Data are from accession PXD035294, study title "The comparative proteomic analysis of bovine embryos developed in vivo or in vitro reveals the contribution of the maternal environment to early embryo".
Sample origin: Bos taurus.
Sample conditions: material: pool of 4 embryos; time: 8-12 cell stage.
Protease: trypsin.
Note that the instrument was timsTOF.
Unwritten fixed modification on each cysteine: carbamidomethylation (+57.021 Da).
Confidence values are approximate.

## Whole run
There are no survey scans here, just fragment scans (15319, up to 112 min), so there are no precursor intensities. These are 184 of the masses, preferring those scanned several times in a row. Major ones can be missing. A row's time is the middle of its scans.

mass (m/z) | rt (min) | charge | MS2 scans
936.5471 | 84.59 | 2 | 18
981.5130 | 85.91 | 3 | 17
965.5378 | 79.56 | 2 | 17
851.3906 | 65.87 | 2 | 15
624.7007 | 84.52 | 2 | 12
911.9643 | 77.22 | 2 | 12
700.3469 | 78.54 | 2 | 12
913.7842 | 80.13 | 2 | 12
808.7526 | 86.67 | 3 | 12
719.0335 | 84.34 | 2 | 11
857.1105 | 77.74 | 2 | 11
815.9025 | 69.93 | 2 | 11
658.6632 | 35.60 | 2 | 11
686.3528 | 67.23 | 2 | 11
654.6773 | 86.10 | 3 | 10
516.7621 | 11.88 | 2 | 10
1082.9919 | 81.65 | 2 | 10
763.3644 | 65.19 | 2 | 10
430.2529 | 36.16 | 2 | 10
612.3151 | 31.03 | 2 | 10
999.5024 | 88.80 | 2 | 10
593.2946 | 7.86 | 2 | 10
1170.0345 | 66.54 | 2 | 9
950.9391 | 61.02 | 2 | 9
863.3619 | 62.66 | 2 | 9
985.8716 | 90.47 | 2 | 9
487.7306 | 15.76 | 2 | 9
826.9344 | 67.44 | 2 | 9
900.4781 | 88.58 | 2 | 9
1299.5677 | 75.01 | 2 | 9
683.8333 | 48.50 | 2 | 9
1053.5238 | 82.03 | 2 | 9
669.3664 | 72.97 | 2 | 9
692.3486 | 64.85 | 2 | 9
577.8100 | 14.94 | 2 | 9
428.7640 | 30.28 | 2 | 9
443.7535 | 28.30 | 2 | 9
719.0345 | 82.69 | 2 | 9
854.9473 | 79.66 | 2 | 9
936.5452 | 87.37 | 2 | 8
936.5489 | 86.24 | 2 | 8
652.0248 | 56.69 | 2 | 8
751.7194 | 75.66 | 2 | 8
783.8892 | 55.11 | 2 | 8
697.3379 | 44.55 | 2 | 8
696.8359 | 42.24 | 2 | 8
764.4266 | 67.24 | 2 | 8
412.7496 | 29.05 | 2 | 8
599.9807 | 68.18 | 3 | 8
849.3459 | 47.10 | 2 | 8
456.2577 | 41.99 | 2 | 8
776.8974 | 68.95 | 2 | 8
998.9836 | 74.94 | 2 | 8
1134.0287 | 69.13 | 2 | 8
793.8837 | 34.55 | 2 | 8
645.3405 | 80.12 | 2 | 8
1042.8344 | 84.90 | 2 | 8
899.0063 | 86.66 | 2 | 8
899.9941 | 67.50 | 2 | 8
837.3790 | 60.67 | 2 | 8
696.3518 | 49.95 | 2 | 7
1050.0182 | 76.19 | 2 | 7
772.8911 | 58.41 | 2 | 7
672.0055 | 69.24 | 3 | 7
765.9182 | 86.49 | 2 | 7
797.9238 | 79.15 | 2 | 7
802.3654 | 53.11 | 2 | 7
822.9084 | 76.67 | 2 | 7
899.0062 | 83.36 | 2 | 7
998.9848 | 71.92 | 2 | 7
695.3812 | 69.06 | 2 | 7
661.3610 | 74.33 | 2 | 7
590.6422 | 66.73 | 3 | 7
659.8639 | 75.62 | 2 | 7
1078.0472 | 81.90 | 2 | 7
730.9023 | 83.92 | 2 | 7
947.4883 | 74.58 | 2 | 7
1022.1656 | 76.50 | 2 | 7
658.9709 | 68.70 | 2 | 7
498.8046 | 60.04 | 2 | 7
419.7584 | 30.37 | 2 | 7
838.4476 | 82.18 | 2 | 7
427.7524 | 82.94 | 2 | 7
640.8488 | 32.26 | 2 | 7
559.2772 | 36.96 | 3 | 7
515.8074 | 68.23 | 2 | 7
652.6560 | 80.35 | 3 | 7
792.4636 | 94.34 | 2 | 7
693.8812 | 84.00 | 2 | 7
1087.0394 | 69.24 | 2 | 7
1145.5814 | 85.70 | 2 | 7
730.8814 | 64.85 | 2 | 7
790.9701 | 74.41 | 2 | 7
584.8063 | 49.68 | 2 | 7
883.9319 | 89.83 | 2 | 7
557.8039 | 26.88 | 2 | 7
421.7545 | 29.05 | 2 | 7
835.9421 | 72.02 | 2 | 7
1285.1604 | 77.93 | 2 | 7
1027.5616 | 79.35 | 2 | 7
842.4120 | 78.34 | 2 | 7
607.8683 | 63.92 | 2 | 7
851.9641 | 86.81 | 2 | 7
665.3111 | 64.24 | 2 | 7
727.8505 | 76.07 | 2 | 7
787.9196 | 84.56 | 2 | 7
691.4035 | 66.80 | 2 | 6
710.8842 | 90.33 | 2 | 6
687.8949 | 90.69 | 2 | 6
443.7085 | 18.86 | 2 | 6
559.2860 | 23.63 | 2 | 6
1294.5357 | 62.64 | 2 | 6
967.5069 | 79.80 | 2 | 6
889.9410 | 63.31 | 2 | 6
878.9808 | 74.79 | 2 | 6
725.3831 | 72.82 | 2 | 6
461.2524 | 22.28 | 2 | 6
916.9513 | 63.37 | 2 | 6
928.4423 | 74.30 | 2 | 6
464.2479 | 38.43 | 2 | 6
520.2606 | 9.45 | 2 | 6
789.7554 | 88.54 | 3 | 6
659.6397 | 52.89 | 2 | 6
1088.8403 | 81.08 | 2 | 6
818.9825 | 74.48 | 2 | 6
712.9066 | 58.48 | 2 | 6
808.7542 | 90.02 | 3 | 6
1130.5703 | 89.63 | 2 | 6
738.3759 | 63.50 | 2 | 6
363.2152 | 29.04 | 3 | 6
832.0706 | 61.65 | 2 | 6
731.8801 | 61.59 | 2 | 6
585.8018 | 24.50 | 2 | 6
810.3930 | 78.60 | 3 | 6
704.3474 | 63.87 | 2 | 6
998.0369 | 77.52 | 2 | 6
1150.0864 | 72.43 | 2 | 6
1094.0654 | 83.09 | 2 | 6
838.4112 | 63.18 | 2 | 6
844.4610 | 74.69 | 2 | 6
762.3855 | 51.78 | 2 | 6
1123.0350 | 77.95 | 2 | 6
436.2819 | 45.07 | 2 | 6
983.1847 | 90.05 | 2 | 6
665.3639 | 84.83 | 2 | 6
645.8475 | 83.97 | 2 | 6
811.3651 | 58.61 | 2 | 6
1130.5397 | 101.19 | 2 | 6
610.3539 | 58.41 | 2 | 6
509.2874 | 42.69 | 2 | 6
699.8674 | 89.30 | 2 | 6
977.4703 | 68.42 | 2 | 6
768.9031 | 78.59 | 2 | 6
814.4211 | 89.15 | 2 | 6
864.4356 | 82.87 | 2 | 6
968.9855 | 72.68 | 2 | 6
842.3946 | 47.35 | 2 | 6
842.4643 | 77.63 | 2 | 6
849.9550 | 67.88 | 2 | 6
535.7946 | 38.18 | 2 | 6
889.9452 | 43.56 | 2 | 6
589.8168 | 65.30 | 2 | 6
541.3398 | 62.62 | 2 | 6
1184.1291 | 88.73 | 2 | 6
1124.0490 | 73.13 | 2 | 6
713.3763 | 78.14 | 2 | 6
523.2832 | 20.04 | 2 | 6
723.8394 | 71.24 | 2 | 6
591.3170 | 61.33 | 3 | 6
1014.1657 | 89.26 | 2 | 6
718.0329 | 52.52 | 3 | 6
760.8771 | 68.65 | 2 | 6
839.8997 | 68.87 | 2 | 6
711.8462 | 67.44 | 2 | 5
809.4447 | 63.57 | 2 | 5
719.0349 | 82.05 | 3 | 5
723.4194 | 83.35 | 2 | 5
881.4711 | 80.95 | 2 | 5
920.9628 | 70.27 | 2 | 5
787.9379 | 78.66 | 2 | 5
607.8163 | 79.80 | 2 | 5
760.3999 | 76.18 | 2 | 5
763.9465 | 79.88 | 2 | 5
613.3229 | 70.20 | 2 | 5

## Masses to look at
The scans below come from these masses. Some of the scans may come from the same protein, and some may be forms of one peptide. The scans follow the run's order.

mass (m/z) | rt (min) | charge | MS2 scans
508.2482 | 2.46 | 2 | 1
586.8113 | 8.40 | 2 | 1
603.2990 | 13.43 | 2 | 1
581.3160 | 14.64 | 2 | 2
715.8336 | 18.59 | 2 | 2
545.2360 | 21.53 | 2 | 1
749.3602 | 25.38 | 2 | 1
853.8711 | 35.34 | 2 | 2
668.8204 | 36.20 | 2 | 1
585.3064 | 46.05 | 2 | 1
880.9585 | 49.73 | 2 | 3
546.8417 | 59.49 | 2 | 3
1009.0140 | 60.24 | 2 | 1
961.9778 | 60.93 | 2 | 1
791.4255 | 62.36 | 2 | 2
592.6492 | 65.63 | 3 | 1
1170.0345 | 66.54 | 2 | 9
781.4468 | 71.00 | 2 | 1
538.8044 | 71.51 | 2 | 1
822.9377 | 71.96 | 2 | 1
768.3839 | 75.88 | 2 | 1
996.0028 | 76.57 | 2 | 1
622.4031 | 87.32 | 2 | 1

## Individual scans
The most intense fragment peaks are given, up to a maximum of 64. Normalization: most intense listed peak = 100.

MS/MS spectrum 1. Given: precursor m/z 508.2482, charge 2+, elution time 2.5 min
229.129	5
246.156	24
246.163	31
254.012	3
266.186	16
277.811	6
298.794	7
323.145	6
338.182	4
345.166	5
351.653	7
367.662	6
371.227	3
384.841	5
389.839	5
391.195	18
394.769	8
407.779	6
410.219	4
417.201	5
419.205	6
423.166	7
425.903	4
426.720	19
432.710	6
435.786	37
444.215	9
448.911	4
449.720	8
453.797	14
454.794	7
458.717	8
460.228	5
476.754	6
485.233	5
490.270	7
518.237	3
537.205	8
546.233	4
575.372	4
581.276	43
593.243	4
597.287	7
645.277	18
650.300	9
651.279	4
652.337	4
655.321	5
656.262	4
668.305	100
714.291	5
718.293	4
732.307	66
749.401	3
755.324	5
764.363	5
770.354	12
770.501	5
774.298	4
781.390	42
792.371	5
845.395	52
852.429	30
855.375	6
Shortlist:
- VALSHM[Oxidation]DAR (high, 99%)
From: Prostaglandin F2 receptor negative regulator (PTGFRN, F1MT41)
Peak annotations: 246.16 is y2; 645.28 is y5; 323.15 is y5^2; 732.31 is y6; 845.40 is y7; 458.72 is y8^2; 371.23 is b4; 655.32 is b6; 770.35 is b7; 229.13 is y2-NH3; 581.28 is y5-CH4SO; 668.31 is y6-CH4SO; 714.29 is y6-H2O; 781.39 is y7-CH4SO; 852.43 is y8-CH4SO; 426.72 is y8-CH4SO^2; 449.72 is y8-H2O^2; 266.19 is b3-H2O; 490.27 is b5-H2O; 338.18 is internal LSH

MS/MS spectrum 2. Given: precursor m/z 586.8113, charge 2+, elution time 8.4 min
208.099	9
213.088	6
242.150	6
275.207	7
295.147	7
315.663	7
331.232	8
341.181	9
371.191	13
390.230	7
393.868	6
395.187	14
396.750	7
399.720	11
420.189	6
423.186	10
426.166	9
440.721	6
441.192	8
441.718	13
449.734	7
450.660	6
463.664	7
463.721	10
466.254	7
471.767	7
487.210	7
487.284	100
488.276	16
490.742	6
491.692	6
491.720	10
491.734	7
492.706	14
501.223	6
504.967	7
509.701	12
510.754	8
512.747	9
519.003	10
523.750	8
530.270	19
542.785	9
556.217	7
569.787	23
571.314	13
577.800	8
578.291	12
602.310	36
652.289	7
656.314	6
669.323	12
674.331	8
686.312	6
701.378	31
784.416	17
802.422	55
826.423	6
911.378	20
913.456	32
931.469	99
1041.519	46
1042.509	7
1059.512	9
Shortlist:
- LQETVDPDKK (high, 99%)
From: Cysteine--tRNA ligase, cytoplasmic (CARS1, A0AAF6DLF4)
Peak annotations: 275.21 is y2; 390.23 is y3; 487.28 is y4; 602.31 is y5; 701.38 is y6; 802.42 is y7; 931.47 is y8; 1059.51 is y9; 530.27 is y9^2; 242.15 is b2; 371.19 is b3; 571.31 is b5; 784.42 is y7-H2O; 913.46 is y8-H2O; 1041.52 is y9-H2O; 1042.51 is y9-NH3; 577.80 is parent-H2O^2; 578.29 is parent-NH3^2; 213.09 is internal DP; 341.18 is internal PDK

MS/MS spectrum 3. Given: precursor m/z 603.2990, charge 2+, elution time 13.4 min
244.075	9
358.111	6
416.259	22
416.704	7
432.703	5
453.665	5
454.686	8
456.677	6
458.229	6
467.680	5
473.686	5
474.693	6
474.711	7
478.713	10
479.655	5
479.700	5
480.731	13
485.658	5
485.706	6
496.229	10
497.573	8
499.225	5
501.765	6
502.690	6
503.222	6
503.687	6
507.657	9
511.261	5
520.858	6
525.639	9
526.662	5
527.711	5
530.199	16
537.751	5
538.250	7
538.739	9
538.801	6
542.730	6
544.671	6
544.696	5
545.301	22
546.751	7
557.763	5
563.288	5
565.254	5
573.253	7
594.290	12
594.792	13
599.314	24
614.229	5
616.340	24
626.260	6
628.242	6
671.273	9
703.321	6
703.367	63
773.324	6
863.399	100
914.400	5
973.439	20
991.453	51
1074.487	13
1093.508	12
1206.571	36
Shortlist:
- ITQCSAEIQR (high, 99%)
From: Syntaxin-7 (STX7, Q3ZBT5)
Peak annotations: 416.26 is y3; 545.30 is y4; 616.34 is y5; 703.37 is y6; 863.40 is y7; 991.45 is y8; 496.23 is y8^2; 546.75 is y9^2; 503.22 is b4; 599.31 is y5-NH3; 973.44 is y8-H2O; 1074.49 is y9-H2O; 537.75 is y9-H2O^2; 594.29 is parent-H2O^2; 594.79 is parent-NH3^2; 538.25 is y9-H2O^2 13C

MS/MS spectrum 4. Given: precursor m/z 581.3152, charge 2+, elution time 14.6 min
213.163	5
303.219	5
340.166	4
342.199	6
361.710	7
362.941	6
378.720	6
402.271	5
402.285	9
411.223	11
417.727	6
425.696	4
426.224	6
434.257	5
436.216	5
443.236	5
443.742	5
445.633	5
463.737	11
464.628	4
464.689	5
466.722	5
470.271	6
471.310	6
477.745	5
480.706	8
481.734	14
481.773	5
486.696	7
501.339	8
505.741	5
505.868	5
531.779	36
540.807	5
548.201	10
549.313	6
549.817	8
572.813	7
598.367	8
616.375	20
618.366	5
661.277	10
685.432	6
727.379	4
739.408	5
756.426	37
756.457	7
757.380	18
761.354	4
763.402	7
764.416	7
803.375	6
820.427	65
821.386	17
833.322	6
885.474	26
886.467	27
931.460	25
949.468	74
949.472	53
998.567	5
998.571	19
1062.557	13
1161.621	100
Shortlist:
- VLEGM[Oxidation]DVVRK (high, 99%)
From: Peptidyl-prolyl cis-trans isomerase B (PPIB, P80311)
Peak annotations: 303.22 is y2; 402.29 is y3; 501.34 is y4; 616.38 is y5; 763.40 is y6; 820.43 is y7; 949.47 is y8; 1062.56 is y9; 531.78 is y9^2; 213.16 is b2; 342.20 is b3; 661.28 is b6; 598.37 is y5-H2O; 885.47 is y8-CH4SO; 931.46 is y8-H2O; 466.72 is y8-NH3^2; 549.31 is parent-CH4SO^2; 572.81 is parent-NH3^2; 1161.62 is parent; 470.27 is internal DVVR; 549.82 is parent-CH4SO^2 13C

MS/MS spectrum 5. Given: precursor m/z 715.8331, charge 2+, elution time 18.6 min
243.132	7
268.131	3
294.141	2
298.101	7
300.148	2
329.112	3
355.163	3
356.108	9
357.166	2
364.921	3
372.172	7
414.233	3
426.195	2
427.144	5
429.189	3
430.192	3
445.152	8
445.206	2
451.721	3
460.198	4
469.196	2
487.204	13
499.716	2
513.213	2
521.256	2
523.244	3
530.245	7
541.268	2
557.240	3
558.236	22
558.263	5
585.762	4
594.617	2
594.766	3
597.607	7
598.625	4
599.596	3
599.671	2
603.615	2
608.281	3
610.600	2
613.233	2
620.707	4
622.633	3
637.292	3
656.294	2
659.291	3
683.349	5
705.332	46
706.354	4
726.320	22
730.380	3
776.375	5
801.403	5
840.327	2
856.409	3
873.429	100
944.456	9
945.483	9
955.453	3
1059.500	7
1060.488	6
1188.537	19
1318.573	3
Shortlist:
- IEEDAPAPSTSADK (high, 99%)
From: Nuclear autoantigenic sperm protein (NASP, Q2T9P4)
Peak annotations: 521.26 is y5; 608.28 is y6; 705.33 is y7; 776.38 is y8; 873.43 is y9; 944.46 is y10; 1059.50 is y11; 530.25 is y11^2; 1188.54 is y12; 594.77 is y12^2; 659.29 is y13^2; 243.13 is b2; 372.17 is b3; 487.20 is b4; 558.24 is b5; 726.32 is b7; 856.41 is y9-NH3; 585.76 is y12-H2O^2; 469.20 is b4-H2O; 637.29 is b6-H2O; 445.15 is internal EEDA

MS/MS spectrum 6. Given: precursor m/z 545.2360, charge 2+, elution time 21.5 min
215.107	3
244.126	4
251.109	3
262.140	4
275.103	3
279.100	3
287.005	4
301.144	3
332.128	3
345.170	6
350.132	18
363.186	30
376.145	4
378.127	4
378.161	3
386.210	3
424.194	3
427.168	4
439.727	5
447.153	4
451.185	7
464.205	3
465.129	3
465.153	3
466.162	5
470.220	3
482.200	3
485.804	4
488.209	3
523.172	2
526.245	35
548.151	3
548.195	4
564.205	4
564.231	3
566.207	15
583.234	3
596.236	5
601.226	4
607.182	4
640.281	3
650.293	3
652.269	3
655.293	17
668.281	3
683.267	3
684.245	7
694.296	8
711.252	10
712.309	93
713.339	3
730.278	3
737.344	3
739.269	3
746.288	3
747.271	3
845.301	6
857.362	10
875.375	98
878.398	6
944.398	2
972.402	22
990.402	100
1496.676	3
Shortlist:
- VDYGEYTDK (high, 99%)
From: Single-stranded DNA-binding protein, mitochondrial (SSBP1, Q32PB0)
Peak annotations: 262.14 is y2; 363.19 is y3; 526.25 is y4; 655.29 is y5; 712.31 is y6; 875.38 is y7; 990.40 is y8; 378.16 is b3; 564.23 is b5; 244.13 is y2-H2O; 345.17 is y3-H2O; 694.30 is y6-H2O; 857.36 is y7-H2O; 972.40 is y8-H2O; 350.13 is internal YGE

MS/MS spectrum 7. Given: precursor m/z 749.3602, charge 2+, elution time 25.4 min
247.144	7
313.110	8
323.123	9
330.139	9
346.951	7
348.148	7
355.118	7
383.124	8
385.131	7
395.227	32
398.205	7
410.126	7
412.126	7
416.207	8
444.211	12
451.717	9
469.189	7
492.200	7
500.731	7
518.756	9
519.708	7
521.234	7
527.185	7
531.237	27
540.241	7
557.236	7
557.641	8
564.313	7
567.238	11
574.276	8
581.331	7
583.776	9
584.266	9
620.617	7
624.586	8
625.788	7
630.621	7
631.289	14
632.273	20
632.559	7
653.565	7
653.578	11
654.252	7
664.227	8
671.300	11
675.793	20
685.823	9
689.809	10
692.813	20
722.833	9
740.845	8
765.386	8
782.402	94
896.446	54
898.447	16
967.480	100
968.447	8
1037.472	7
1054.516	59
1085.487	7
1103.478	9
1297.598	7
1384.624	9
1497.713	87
Shortlist:
- LSDQSANSNSVFTK (high, 99%)
From: Tax1-binding protein 1 homolog (TAX1BP1, Q2KJE0)
Peak annotations: 395.23 is y3; 581.33 is y5; 782.40 is y7; 896.45 is y8; 967.48 is y9; 1054.52 is y10; 1297.60 is y12; 1384.62 is y13; 692.81 is y13^2; 444.21 is b4; 531.24 is b5; 1103.48 is b11; 564.31 is y5-NH3; 765.39 is y7-NH3; 1037.47 is y10-NH3; 518.76 is y10-H2O^2; 584.27 is b6-H2O; 1085.49 is b11-H2O; 740.85 is parent-NH3^2; 1497.71 is parent; 247.14 is internal VF

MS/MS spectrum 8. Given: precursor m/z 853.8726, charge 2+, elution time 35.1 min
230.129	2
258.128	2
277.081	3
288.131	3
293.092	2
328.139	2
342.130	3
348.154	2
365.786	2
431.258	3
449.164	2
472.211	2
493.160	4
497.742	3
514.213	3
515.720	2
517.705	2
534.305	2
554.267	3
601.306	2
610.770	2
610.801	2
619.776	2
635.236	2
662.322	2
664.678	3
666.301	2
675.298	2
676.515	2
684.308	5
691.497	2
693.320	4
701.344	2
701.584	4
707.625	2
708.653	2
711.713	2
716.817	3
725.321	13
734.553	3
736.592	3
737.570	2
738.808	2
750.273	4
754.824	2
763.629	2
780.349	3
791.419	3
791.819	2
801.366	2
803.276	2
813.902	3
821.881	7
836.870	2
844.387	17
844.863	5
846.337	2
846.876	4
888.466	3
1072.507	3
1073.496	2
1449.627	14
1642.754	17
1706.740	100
Shortlist:
- AWTEM[Oxidation]DIM[Oxidation]EHVGQK (fairly high, 90%)
From: Bone morphogenetic protein 15 (BMP15, Q6PX77)
Peak annotations: 431.26 is y4; 844.39 is y7; 1072.51 is y9; 1449.63 is y12; 725.32 is y12^2; 258.13 is b2; 750.27 is b6; 693.32 is y12-CH4SO^2; 716.82 is y12-NH3^2; 230.13 is a2; 821.88 is parent-CH4SO^2; 844.86 is parent-H2O^2; 1706.74 is parent; 493.16 is internal TEM[Oxidation]D

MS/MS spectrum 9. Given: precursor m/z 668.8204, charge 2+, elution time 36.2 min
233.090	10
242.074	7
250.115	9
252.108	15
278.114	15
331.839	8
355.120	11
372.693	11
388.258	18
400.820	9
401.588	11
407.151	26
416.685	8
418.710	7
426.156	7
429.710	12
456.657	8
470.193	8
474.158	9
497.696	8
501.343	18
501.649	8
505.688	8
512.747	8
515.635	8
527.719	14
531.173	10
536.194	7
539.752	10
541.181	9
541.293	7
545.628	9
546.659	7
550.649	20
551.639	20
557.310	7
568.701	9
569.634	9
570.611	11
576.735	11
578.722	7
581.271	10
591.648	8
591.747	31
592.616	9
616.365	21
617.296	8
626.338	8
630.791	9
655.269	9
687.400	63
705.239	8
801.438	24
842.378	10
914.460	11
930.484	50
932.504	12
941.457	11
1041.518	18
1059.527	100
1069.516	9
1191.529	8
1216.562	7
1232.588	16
Shortlist:
- NYEENADLGLAK (high, 99%)
From: [F-actin]-monooxygenase MICAL2 (MICAL2, F1MF74)
Peak annotations: 388.26 is y4; 501.34 is y5; 616.37 is y6; 687.40 is y7; 801.44 is y8; 930.48 is y9; 1059.53 is y10; 278.11 is b2; 407.15 is b3; 536.19 is b4; 1041.52 is y10-H2O; 250.12 is a2

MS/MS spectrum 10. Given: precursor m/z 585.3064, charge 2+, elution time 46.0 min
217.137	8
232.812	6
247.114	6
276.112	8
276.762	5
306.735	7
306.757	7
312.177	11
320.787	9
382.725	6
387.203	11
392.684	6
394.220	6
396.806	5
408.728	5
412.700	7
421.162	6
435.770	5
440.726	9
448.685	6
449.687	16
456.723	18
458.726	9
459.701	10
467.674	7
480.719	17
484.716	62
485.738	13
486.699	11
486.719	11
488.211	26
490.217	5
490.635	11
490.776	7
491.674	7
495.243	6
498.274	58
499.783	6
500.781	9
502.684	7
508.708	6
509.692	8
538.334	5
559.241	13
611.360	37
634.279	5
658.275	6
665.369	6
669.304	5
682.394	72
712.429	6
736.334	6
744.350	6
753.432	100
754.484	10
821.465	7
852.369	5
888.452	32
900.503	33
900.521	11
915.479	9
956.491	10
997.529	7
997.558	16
Shortlist:
- GDPFAALSVHR (high, 99%)
From: a variant or close relative of N-terminal kinase-like protein (SCYL1, A6QLH6)
Peak annotations: 312.18 is y2; 498.27 is y4; 611.36 is y5; 682.39 is y6; 753.43 is y7; 900.50 is y8; 997.56 is y9; 488.21 is b5; 559.24 is b6; 394.22 is y3-NH3; 665.37 is y6-NH3; 387.20 is internal PFAA

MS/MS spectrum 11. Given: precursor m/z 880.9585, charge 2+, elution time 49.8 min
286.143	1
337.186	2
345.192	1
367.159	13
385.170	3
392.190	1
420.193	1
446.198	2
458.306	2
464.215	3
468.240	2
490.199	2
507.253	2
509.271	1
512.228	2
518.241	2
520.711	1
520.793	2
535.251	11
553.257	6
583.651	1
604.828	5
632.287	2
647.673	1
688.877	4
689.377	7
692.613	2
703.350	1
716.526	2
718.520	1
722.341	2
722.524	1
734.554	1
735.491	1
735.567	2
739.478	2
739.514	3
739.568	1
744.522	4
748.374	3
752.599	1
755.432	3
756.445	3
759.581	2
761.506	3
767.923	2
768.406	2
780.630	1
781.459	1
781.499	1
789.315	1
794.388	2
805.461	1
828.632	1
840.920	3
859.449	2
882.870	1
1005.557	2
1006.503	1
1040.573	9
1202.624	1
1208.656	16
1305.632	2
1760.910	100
Shortlist:
- EPGTPAPAPSTPEAAVLR (fairly high, 90%)
From: Bcl-2-like protein 10 (BCL2L10, E1B9B3)
Peak annotations: 458.31 is y4; 755.43 is y7; 1040.57 is y10; 520.79 is y10^2; 1208.66 is y12; 604.83 is y12^2; 688.88 is y14^2; 767.92 is y16^2; 385.17 is b4; 553.26 is b6; 1006.50 is b11; 367.16 is b4-H2O; 464.22 is b5-H2O; 535.25 is b6-H2O; 703.35 is b8-H2O; 1760.91 is parent; 337.19 is internal PAPA; 468.24 is internal PEAAV

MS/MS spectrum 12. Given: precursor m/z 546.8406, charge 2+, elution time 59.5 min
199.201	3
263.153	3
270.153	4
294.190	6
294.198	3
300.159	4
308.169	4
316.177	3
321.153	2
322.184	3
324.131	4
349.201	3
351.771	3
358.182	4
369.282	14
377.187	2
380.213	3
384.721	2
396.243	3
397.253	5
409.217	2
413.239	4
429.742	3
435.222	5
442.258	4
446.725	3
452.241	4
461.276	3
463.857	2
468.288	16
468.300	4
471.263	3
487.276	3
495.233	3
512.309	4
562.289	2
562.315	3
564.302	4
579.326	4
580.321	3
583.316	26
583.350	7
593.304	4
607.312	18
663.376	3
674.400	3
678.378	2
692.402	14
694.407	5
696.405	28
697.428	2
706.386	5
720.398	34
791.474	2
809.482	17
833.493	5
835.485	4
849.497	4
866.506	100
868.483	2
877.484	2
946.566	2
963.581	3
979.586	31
Shortlist:
- ILGLLDAHLK (high, 99%)
From: Elongation factor 1-gamma (EEF1G, Q3SZV3)
Peak annotations: 397.25 is y3; 468.29 is y4; 583.32 is y5; 696.41 is y6; 809.48 is y7; 866.51 is y8; 979.59 is y9; 946.57 is b9; 791.47 is y7-H2O; 396.24 is y7-H2O^2; 322.18 is internal AHL; 413.24 is internal LLDA

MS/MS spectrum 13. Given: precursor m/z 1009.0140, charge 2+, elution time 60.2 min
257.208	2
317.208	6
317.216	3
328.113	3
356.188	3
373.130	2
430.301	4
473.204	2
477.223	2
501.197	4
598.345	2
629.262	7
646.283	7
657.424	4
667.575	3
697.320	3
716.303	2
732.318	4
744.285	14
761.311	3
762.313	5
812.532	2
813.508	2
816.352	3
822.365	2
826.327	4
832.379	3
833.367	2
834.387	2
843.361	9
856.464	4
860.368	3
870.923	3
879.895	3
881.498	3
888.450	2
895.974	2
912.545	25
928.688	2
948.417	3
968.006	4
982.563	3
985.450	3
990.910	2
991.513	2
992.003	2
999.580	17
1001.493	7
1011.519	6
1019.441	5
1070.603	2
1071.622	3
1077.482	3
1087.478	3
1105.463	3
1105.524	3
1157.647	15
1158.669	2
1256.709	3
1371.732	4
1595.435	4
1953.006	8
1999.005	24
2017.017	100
Shortlist:
- QLM[Oxidation]EQDVSASPSAQVLGLK (high, 99%)
From: Oxysterol-binding protein (OSBPL3, F1MLJ5)
Peak annotations: 317.22 is y3; 430.30 is y4; 657.42 is y6; 912.55 is y9; 999.58 is y10; 1070.60 is y11; 1157.65 is y12; 1256.71 is y13; 1371.73 is y14; 888.45 is y17^2; 646.28 is b5; 761.31 is b6; 860.37 is b7; 1105.46 is b10; 982.56 is y10-NH3; 501.20 is b4-NH3; 629.26 is b5-NH3; 744.29 is b6-NH3; 843.36 is b7-NH3; 1087.48 is b10-H2O; 832.38 is a7; 1077.48 is a10; 2017.02 is parent

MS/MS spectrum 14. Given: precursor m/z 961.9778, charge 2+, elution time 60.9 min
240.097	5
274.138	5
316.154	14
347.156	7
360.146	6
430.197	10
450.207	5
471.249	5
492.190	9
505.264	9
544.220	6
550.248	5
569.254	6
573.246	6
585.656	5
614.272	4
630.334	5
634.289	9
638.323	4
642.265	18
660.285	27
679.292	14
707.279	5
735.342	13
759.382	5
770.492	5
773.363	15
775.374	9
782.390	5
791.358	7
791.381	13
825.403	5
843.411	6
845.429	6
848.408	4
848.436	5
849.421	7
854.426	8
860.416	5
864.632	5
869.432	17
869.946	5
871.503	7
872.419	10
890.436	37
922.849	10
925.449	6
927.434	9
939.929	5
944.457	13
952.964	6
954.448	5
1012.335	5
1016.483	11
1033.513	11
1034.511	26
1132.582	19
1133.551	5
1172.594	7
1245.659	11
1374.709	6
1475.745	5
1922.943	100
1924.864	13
Shortlist:
- SVSSSTELVANLTEQTEK (high, 99%)
From: AT-hook containing transcription factor 1 (AHCTF1, A0ABI0NZI5)
Peak annotations: 505.26 is y4; 634.29 is y5; 735.34 is y6; 848.44 is y7; 1033.51 is y9; 1132.58 is y10; 1245.66 is y11; 1374.71 is y12; 1475.75 is y13; 825.40 is y15^2; 274.14 is b3; 791.38 is b8; 890.44 is b9; 944.46 is y8-H2O; 1016.48 is y9-NH3; 860.42 is y16-NH3^2; 430.20 is b5-H2O; 660.29 is b7-H2O; 773.36 is b8-H2O; 872.42 is b9-H2O; 952.96 is parent-H2O^2; 1922.94 is parent

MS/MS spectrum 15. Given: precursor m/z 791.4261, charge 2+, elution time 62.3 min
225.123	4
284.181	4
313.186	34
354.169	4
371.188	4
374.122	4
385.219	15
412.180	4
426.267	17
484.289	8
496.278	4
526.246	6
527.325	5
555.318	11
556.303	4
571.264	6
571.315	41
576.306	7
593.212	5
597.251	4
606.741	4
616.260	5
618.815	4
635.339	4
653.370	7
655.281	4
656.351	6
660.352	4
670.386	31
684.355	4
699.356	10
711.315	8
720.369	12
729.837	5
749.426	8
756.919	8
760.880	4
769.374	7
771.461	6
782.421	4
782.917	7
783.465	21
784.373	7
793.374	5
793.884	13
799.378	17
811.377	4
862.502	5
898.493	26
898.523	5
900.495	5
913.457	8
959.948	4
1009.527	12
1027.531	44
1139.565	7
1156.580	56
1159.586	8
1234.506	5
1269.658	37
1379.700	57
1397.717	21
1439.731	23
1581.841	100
Shortlist:
- ALQLEEDIVSVTHK (high, 99%)
From: Tax1-binding protein 1 homolog (TAX1BP1, Q2KJE0)
Peak annotations: 385.22 is y3; 484.29 is y4; 571.32 is y5; 670.39 is y6; 783.47 is y7; 898.49 is y8; 1027.53 is y9; 1156.58 is y10; 1269.66 is y11; 635.34 is y11^2; 1397.72 is y12; 699.36 is y12^2; 313.19 is b3; 426.27 is b4; 555.32 is b5; 684.36 is b6; 799.38 is b7; 653.37 is y6-NH3; 1009.53 is y9-H2O; 1139.57 is y10-NH3; 1379.70 is y12-H2O; 782.42 is parent-H2O^2; 782.92 is parent-NH3^2; 1581.84 is parent; 371.19 is internal QLE

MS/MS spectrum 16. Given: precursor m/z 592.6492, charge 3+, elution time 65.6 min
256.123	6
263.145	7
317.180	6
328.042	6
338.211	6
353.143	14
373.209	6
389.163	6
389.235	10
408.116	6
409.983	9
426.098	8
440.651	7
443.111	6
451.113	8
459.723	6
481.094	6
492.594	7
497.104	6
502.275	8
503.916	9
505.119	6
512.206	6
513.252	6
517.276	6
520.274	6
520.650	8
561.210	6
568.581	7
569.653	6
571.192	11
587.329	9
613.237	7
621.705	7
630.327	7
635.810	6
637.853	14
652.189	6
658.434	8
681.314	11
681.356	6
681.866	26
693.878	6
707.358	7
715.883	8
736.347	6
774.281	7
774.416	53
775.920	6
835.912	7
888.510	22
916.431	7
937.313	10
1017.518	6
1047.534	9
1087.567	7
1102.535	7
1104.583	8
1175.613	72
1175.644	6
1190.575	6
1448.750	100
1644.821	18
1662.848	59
Shortlist:
- LDVSSVATDTERLELK (high, 99%)
From: Lipopolysaccharide-responsive and beige-like anchor protein (LRBA, A0A3Q1MGD3)
Peak annotations: 389.24 is y3; 658.43 is y5; 888.51 is y7; 502.28 is y8^2; 1104.58 is y9; 1175.61 is y10; 637.85 is y11^2; 681.36 is y12^2; 1448.75 is y13; 774.42 is y14^2; 1662.85 is y15; 1087.57 is y9-NH3; 715.88 is y13-H2O^2; 1644.82 is y15-H2O; 373.21 is internal VSSV; 389.16 is internal DVSS

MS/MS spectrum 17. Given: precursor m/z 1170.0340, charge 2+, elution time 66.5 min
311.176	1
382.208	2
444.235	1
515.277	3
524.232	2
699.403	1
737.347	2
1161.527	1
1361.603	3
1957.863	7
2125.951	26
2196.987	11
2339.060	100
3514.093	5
Shortlist:
- AAAPAPEEELDECEQALAAEPK (fairly high, 90%)
From: Elongation factor 1-gamma (EEF1G, Q3SZV3)
Peak annotations: 515.28 is y5; 699.40 is y7; 1957.86 is y17; 2125.95 is y19; 2196.99 is y20; 311.18 is b4; 382.21 is b5; 737.35 is b8; 1161.53 is parent-NH3^2; 2339.06 is parent; 524.23 is internal PAPEE

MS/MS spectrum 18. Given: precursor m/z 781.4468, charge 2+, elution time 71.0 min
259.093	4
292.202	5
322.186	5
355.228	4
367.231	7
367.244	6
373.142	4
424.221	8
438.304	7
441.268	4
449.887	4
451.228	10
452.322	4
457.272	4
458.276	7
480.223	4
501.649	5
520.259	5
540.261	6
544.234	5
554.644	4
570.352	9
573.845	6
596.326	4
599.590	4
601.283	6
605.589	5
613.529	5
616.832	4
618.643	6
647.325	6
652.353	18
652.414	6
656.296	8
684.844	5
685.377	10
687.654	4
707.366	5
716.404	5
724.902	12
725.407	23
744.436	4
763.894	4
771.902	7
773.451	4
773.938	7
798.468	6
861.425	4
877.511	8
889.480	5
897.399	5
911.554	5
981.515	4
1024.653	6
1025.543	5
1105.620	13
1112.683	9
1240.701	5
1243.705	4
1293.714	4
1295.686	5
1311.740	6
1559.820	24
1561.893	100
Shortlist:
- IHAESLLLDLPAAAK (high, 99%)
From: Oxysterol-binding protein (OSBPL3, F1MLJ5)
Peak annotations: 457.27 is y5; 570.35 is y6; 685.38 is y7; 798.47 is y8; 911.55 is y9; 1024.65 is y10; 1240.70 is y12; 1311.74 is y13; 724.90 is y14^2; 322.19 is b3; 451.23 is b4; 877.51 is b8; 1105.62 is b10; 716.40 is y14-NH3^2; 520.26 is b5-H2O; 1561.89 is parent

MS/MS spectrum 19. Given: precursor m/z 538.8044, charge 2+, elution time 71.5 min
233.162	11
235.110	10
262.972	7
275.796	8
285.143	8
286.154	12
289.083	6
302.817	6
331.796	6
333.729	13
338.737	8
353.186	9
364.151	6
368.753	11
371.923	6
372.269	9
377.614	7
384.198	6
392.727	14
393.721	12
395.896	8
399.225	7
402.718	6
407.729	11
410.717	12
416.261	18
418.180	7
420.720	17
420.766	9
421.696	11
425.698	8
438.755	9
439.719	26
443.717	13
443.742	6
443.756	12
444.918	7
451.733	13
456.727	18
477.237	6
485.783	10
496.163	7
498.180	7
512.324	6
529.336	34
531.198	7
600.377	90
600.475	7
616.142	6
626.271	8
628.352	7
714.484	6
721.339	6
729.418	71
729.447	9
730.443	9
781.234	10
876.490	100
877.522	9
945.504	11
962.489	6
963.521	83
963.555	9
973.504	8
Shortlist:
- ISFEALLQR (high, 99%)
From: Protein transport protein Sec31B (SEC31B, E1BLS3)
Peak annotations: 416.26 is y3; 529.34 is y4; 600.38 is y5; 729.42 is y6; 876.49 is y7; 438.76 is y7^2; 963.52 is y8; 477.24 is b4; 286.15 is y2-NH3; 512.32 is y4-NH3; 945.50 is y8-H2O; 364.15 is internal SFE

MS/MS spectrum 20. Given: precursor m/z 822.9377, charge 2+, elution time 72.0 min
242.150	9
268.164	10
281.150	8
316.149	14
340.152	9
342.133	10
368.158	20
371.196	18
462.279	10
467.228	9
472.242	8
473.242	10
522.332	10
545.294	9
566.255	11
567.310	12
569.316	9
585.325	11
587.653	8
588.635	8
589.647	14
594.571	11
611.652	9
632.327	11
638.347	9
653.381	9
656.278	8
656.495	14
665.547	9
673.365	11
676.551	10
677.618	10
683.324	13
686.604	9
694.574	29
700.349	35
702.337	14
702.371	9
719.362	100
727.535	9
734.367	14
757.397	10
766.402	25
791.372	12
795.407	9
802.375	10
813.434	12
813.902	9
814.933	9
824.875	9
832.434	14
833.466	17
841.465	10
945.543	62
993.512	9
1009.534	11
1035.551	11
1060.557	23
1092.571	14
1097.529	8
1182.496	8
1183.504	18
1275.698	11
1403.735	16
Shortlist:
- LQETLDLLSSQELR (high, 99%)
From: Caspase-15 (LOC515736, Q3T2L0)
Peak annotations: 545.29 is y4; 632.33 is y5; 719.36 is y6; 945.54 is y8; 1060.56 is y9; 1403.74 is y12; 702.37 is y12^2; 766.40 is y13^2; 242.15 is b2; 371.20 is b3; 472.24 is b4; 585.33 is b5; 700.35 is b6; 813.43 is b7; 702.34 is y6-NH3; 757.40 is y13-H2O^2; 567.31 is b5-H2O; 683.32 is b6-NH3

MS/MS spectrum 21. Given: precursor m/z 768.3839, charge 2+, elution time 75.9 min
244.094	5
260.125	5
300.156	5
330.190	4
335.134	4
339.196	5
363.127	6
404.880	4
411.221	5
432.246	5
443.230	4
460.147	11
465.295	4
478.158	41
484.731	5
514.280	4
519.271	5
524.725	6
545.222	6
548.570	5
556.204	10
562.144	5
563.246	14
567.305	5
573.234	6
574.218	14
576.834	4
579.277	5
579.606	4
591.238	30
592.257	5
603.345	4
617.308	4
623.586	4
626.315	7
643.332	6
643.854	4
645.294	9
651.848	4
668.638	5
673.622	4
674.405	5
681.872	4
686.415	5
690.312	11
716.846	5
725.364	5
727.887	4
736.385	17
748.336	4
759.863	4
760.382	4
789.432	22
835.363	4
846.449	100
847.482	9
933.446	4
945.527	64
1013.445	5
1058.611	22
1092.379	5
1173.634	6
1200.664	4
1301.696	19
Shortlist:
- SM[Oxidation]QDLVGSVDDLLK (high, 99%)
From: Adhesion G protein-coupled receptor E5 (ADGRE5, Q8SQA4)
Peak annotations: 603.35 is y5; 789.43 is y7; 846.45 is y8; 945.53 is y9; 1058.61 is y10; 1173.63 is y11; 1301.70 is y12; 363.13 is b3; 478.16 is b4; 591.24 is b5; 690.31 is b6; 933.45 is b9; 460.15 is b4-H2O; 573.23 is b5-H2O; 574.22 is b5-NH3; 626.32 is b6-CH4SO; 335.13 is a3; 563.25 is a5; 736.39 is parent-CH4SO^2; 759.86 is parent-NH3^2; 244.09 is internal QD

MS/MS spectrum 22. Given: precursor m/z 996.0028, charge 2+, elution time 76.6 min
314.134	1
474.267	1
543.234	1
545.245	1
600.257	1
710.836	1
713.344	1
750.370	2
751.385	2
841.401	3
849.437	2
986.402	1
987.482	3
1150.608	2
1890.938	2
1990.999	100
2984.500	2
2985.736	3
Shortlist:
- TPSEGAGLQSTLVFEEIGR (fairly high, 90%)
From: Peroxisomal multifunctional enzyme type 2 (HSD17B4, A0AAA9TEQ9)
Peak annotations: 474.27 is y4; 750.37 is y6; 849.44 is y7; 1150.61 is y10; 543.23 is b6; 600.26 is b7; 713.34 is b8; 841.40 is b9; 751.39 is y14-H2O^2; 987.48 is parent-NH3^2; 1991.00 is parent

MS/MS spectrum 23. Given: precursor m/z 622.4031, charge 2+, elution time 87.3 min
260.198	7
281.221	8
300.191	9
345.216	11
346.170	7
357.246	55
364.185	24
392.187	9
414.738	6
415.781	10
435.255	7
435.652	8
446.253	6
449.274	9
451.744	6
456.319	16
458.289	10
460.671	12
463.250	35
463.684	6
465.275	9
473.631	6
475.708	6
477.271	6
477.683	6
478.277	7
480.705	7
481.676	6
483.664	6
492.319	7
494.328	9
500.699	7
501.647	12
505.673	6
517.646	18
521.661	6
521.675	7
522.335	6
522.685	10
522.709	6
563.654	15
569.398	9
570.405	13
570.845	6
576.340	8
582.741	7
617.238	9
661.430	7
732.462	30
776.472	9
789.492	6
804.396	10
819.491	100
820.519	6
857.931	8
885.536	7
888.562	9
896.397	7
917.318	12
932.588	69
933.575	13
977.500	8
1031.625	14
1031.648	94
Shortlist:
- LVVLSYLVPLK (high, 99%)
From: Embigin (EMB, A0AAA9SGX1)
Peak annotations: 260.20 is y2; 357.25 is y3; 456.32 is y4; 569.40 is y5; 732.46 is y6; 819.49 is y7; 932.59 is y8; 1031.65 is y9; 458.29 is y8-NH3^2; 494.33 is b5-H2O; 300.19 is internal VLS; 364.19 is internal LSY; 463.25 is internal VLSY; 477.27 is internal LSYL

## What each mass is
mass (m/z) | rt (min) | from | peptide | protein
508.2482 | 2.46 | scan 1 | VALSHM[Oxidation]DAR | PTGFRN
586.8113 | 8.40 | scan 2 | LQETVDPDKK | CARS1
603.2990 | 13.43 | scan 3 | ITQCSAEIQR | STX7
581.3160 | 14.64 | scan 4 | VLEGM[Oxidation]DVVRK | PPIB
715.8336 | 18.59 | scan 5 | IEEDAPAPSTSADK | NASP
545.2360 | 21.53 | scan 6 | VDYGEYTDK | SSBP1
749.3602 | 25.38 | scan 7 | LSDQSANSNSVFTK | TAX1BP1
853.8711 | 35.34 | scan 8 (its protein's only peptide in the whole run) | AWTEM[Oxidation]DIM[Oxidation]EHVGQK | BMP15 (rests on one peptide)
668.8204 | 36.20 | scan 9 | NYEENADLGLAK | MICAL2
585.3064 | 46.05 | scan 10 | GDPFAALSVHR | a variant or close relative of SCYL1
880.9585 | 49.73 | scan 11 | EPGTPAPAPSTPEAAVLR | BCL2L10
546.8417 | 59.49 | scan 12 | ILGLLDAHLK | EEF1G
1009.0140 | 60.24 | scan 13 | QLM[Oxidation]EQDVSASPSAQVLGLK | OSBPL3
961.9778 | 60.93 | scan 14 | SVSSSTELVANLTEQTEK | AHCTF1
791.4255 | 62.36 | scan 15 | ALQLEEDIVSVTHK | TAX1BP1
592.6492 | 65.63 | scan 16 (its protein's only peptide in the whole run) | LDVSSVATDTERLELK | LRBA (rests on one peptide)
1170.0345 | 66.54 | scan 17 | AAAPAPEEELDECEQALAAEPK | EEF1G
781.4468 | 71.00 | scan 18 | IHAESLLLDLPAAAK | OSBPL3
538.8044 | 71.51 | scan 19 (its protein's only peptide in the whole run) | ISFEALLQR | SEC31B (rests on one peptide)
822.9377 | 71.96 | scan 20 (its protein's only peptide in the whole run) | LQETLDLLSSQELR | Caspase-15 (Q3T2L0) (rests on one peptide)
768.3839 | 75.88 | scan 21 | SM[Oxidation]QDLVGSVDDLLK | ADGRE5
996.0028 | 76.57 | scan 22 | TPSEGAGLQSTLVFEEIGR | HSD17B4
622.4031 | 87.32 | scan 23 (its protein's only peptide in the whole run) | LVVLSYLVPLK | EMB (rests on one peptide)

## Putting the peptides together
- Scans 7 and 15: 2 peptides of Tax1-binding protein 1 homolog (TAX1BP1, Q2KJE0). These scans cover residues 231-244 and 466-479 of its 817 residues.
- Scans 12 and 17: 2 peptides of Elongation factor 1-gamma (EEF1G, Q3SZV3). These scans cover residues 138-147 and 257-278 of its 440 residues.
- Scans 13 and 18: 2 peptides of Oxysterol-binding protein (OSBPL3, F1MLJ5). These scans cover residues 363-381 and 401-415 of its 887 residues.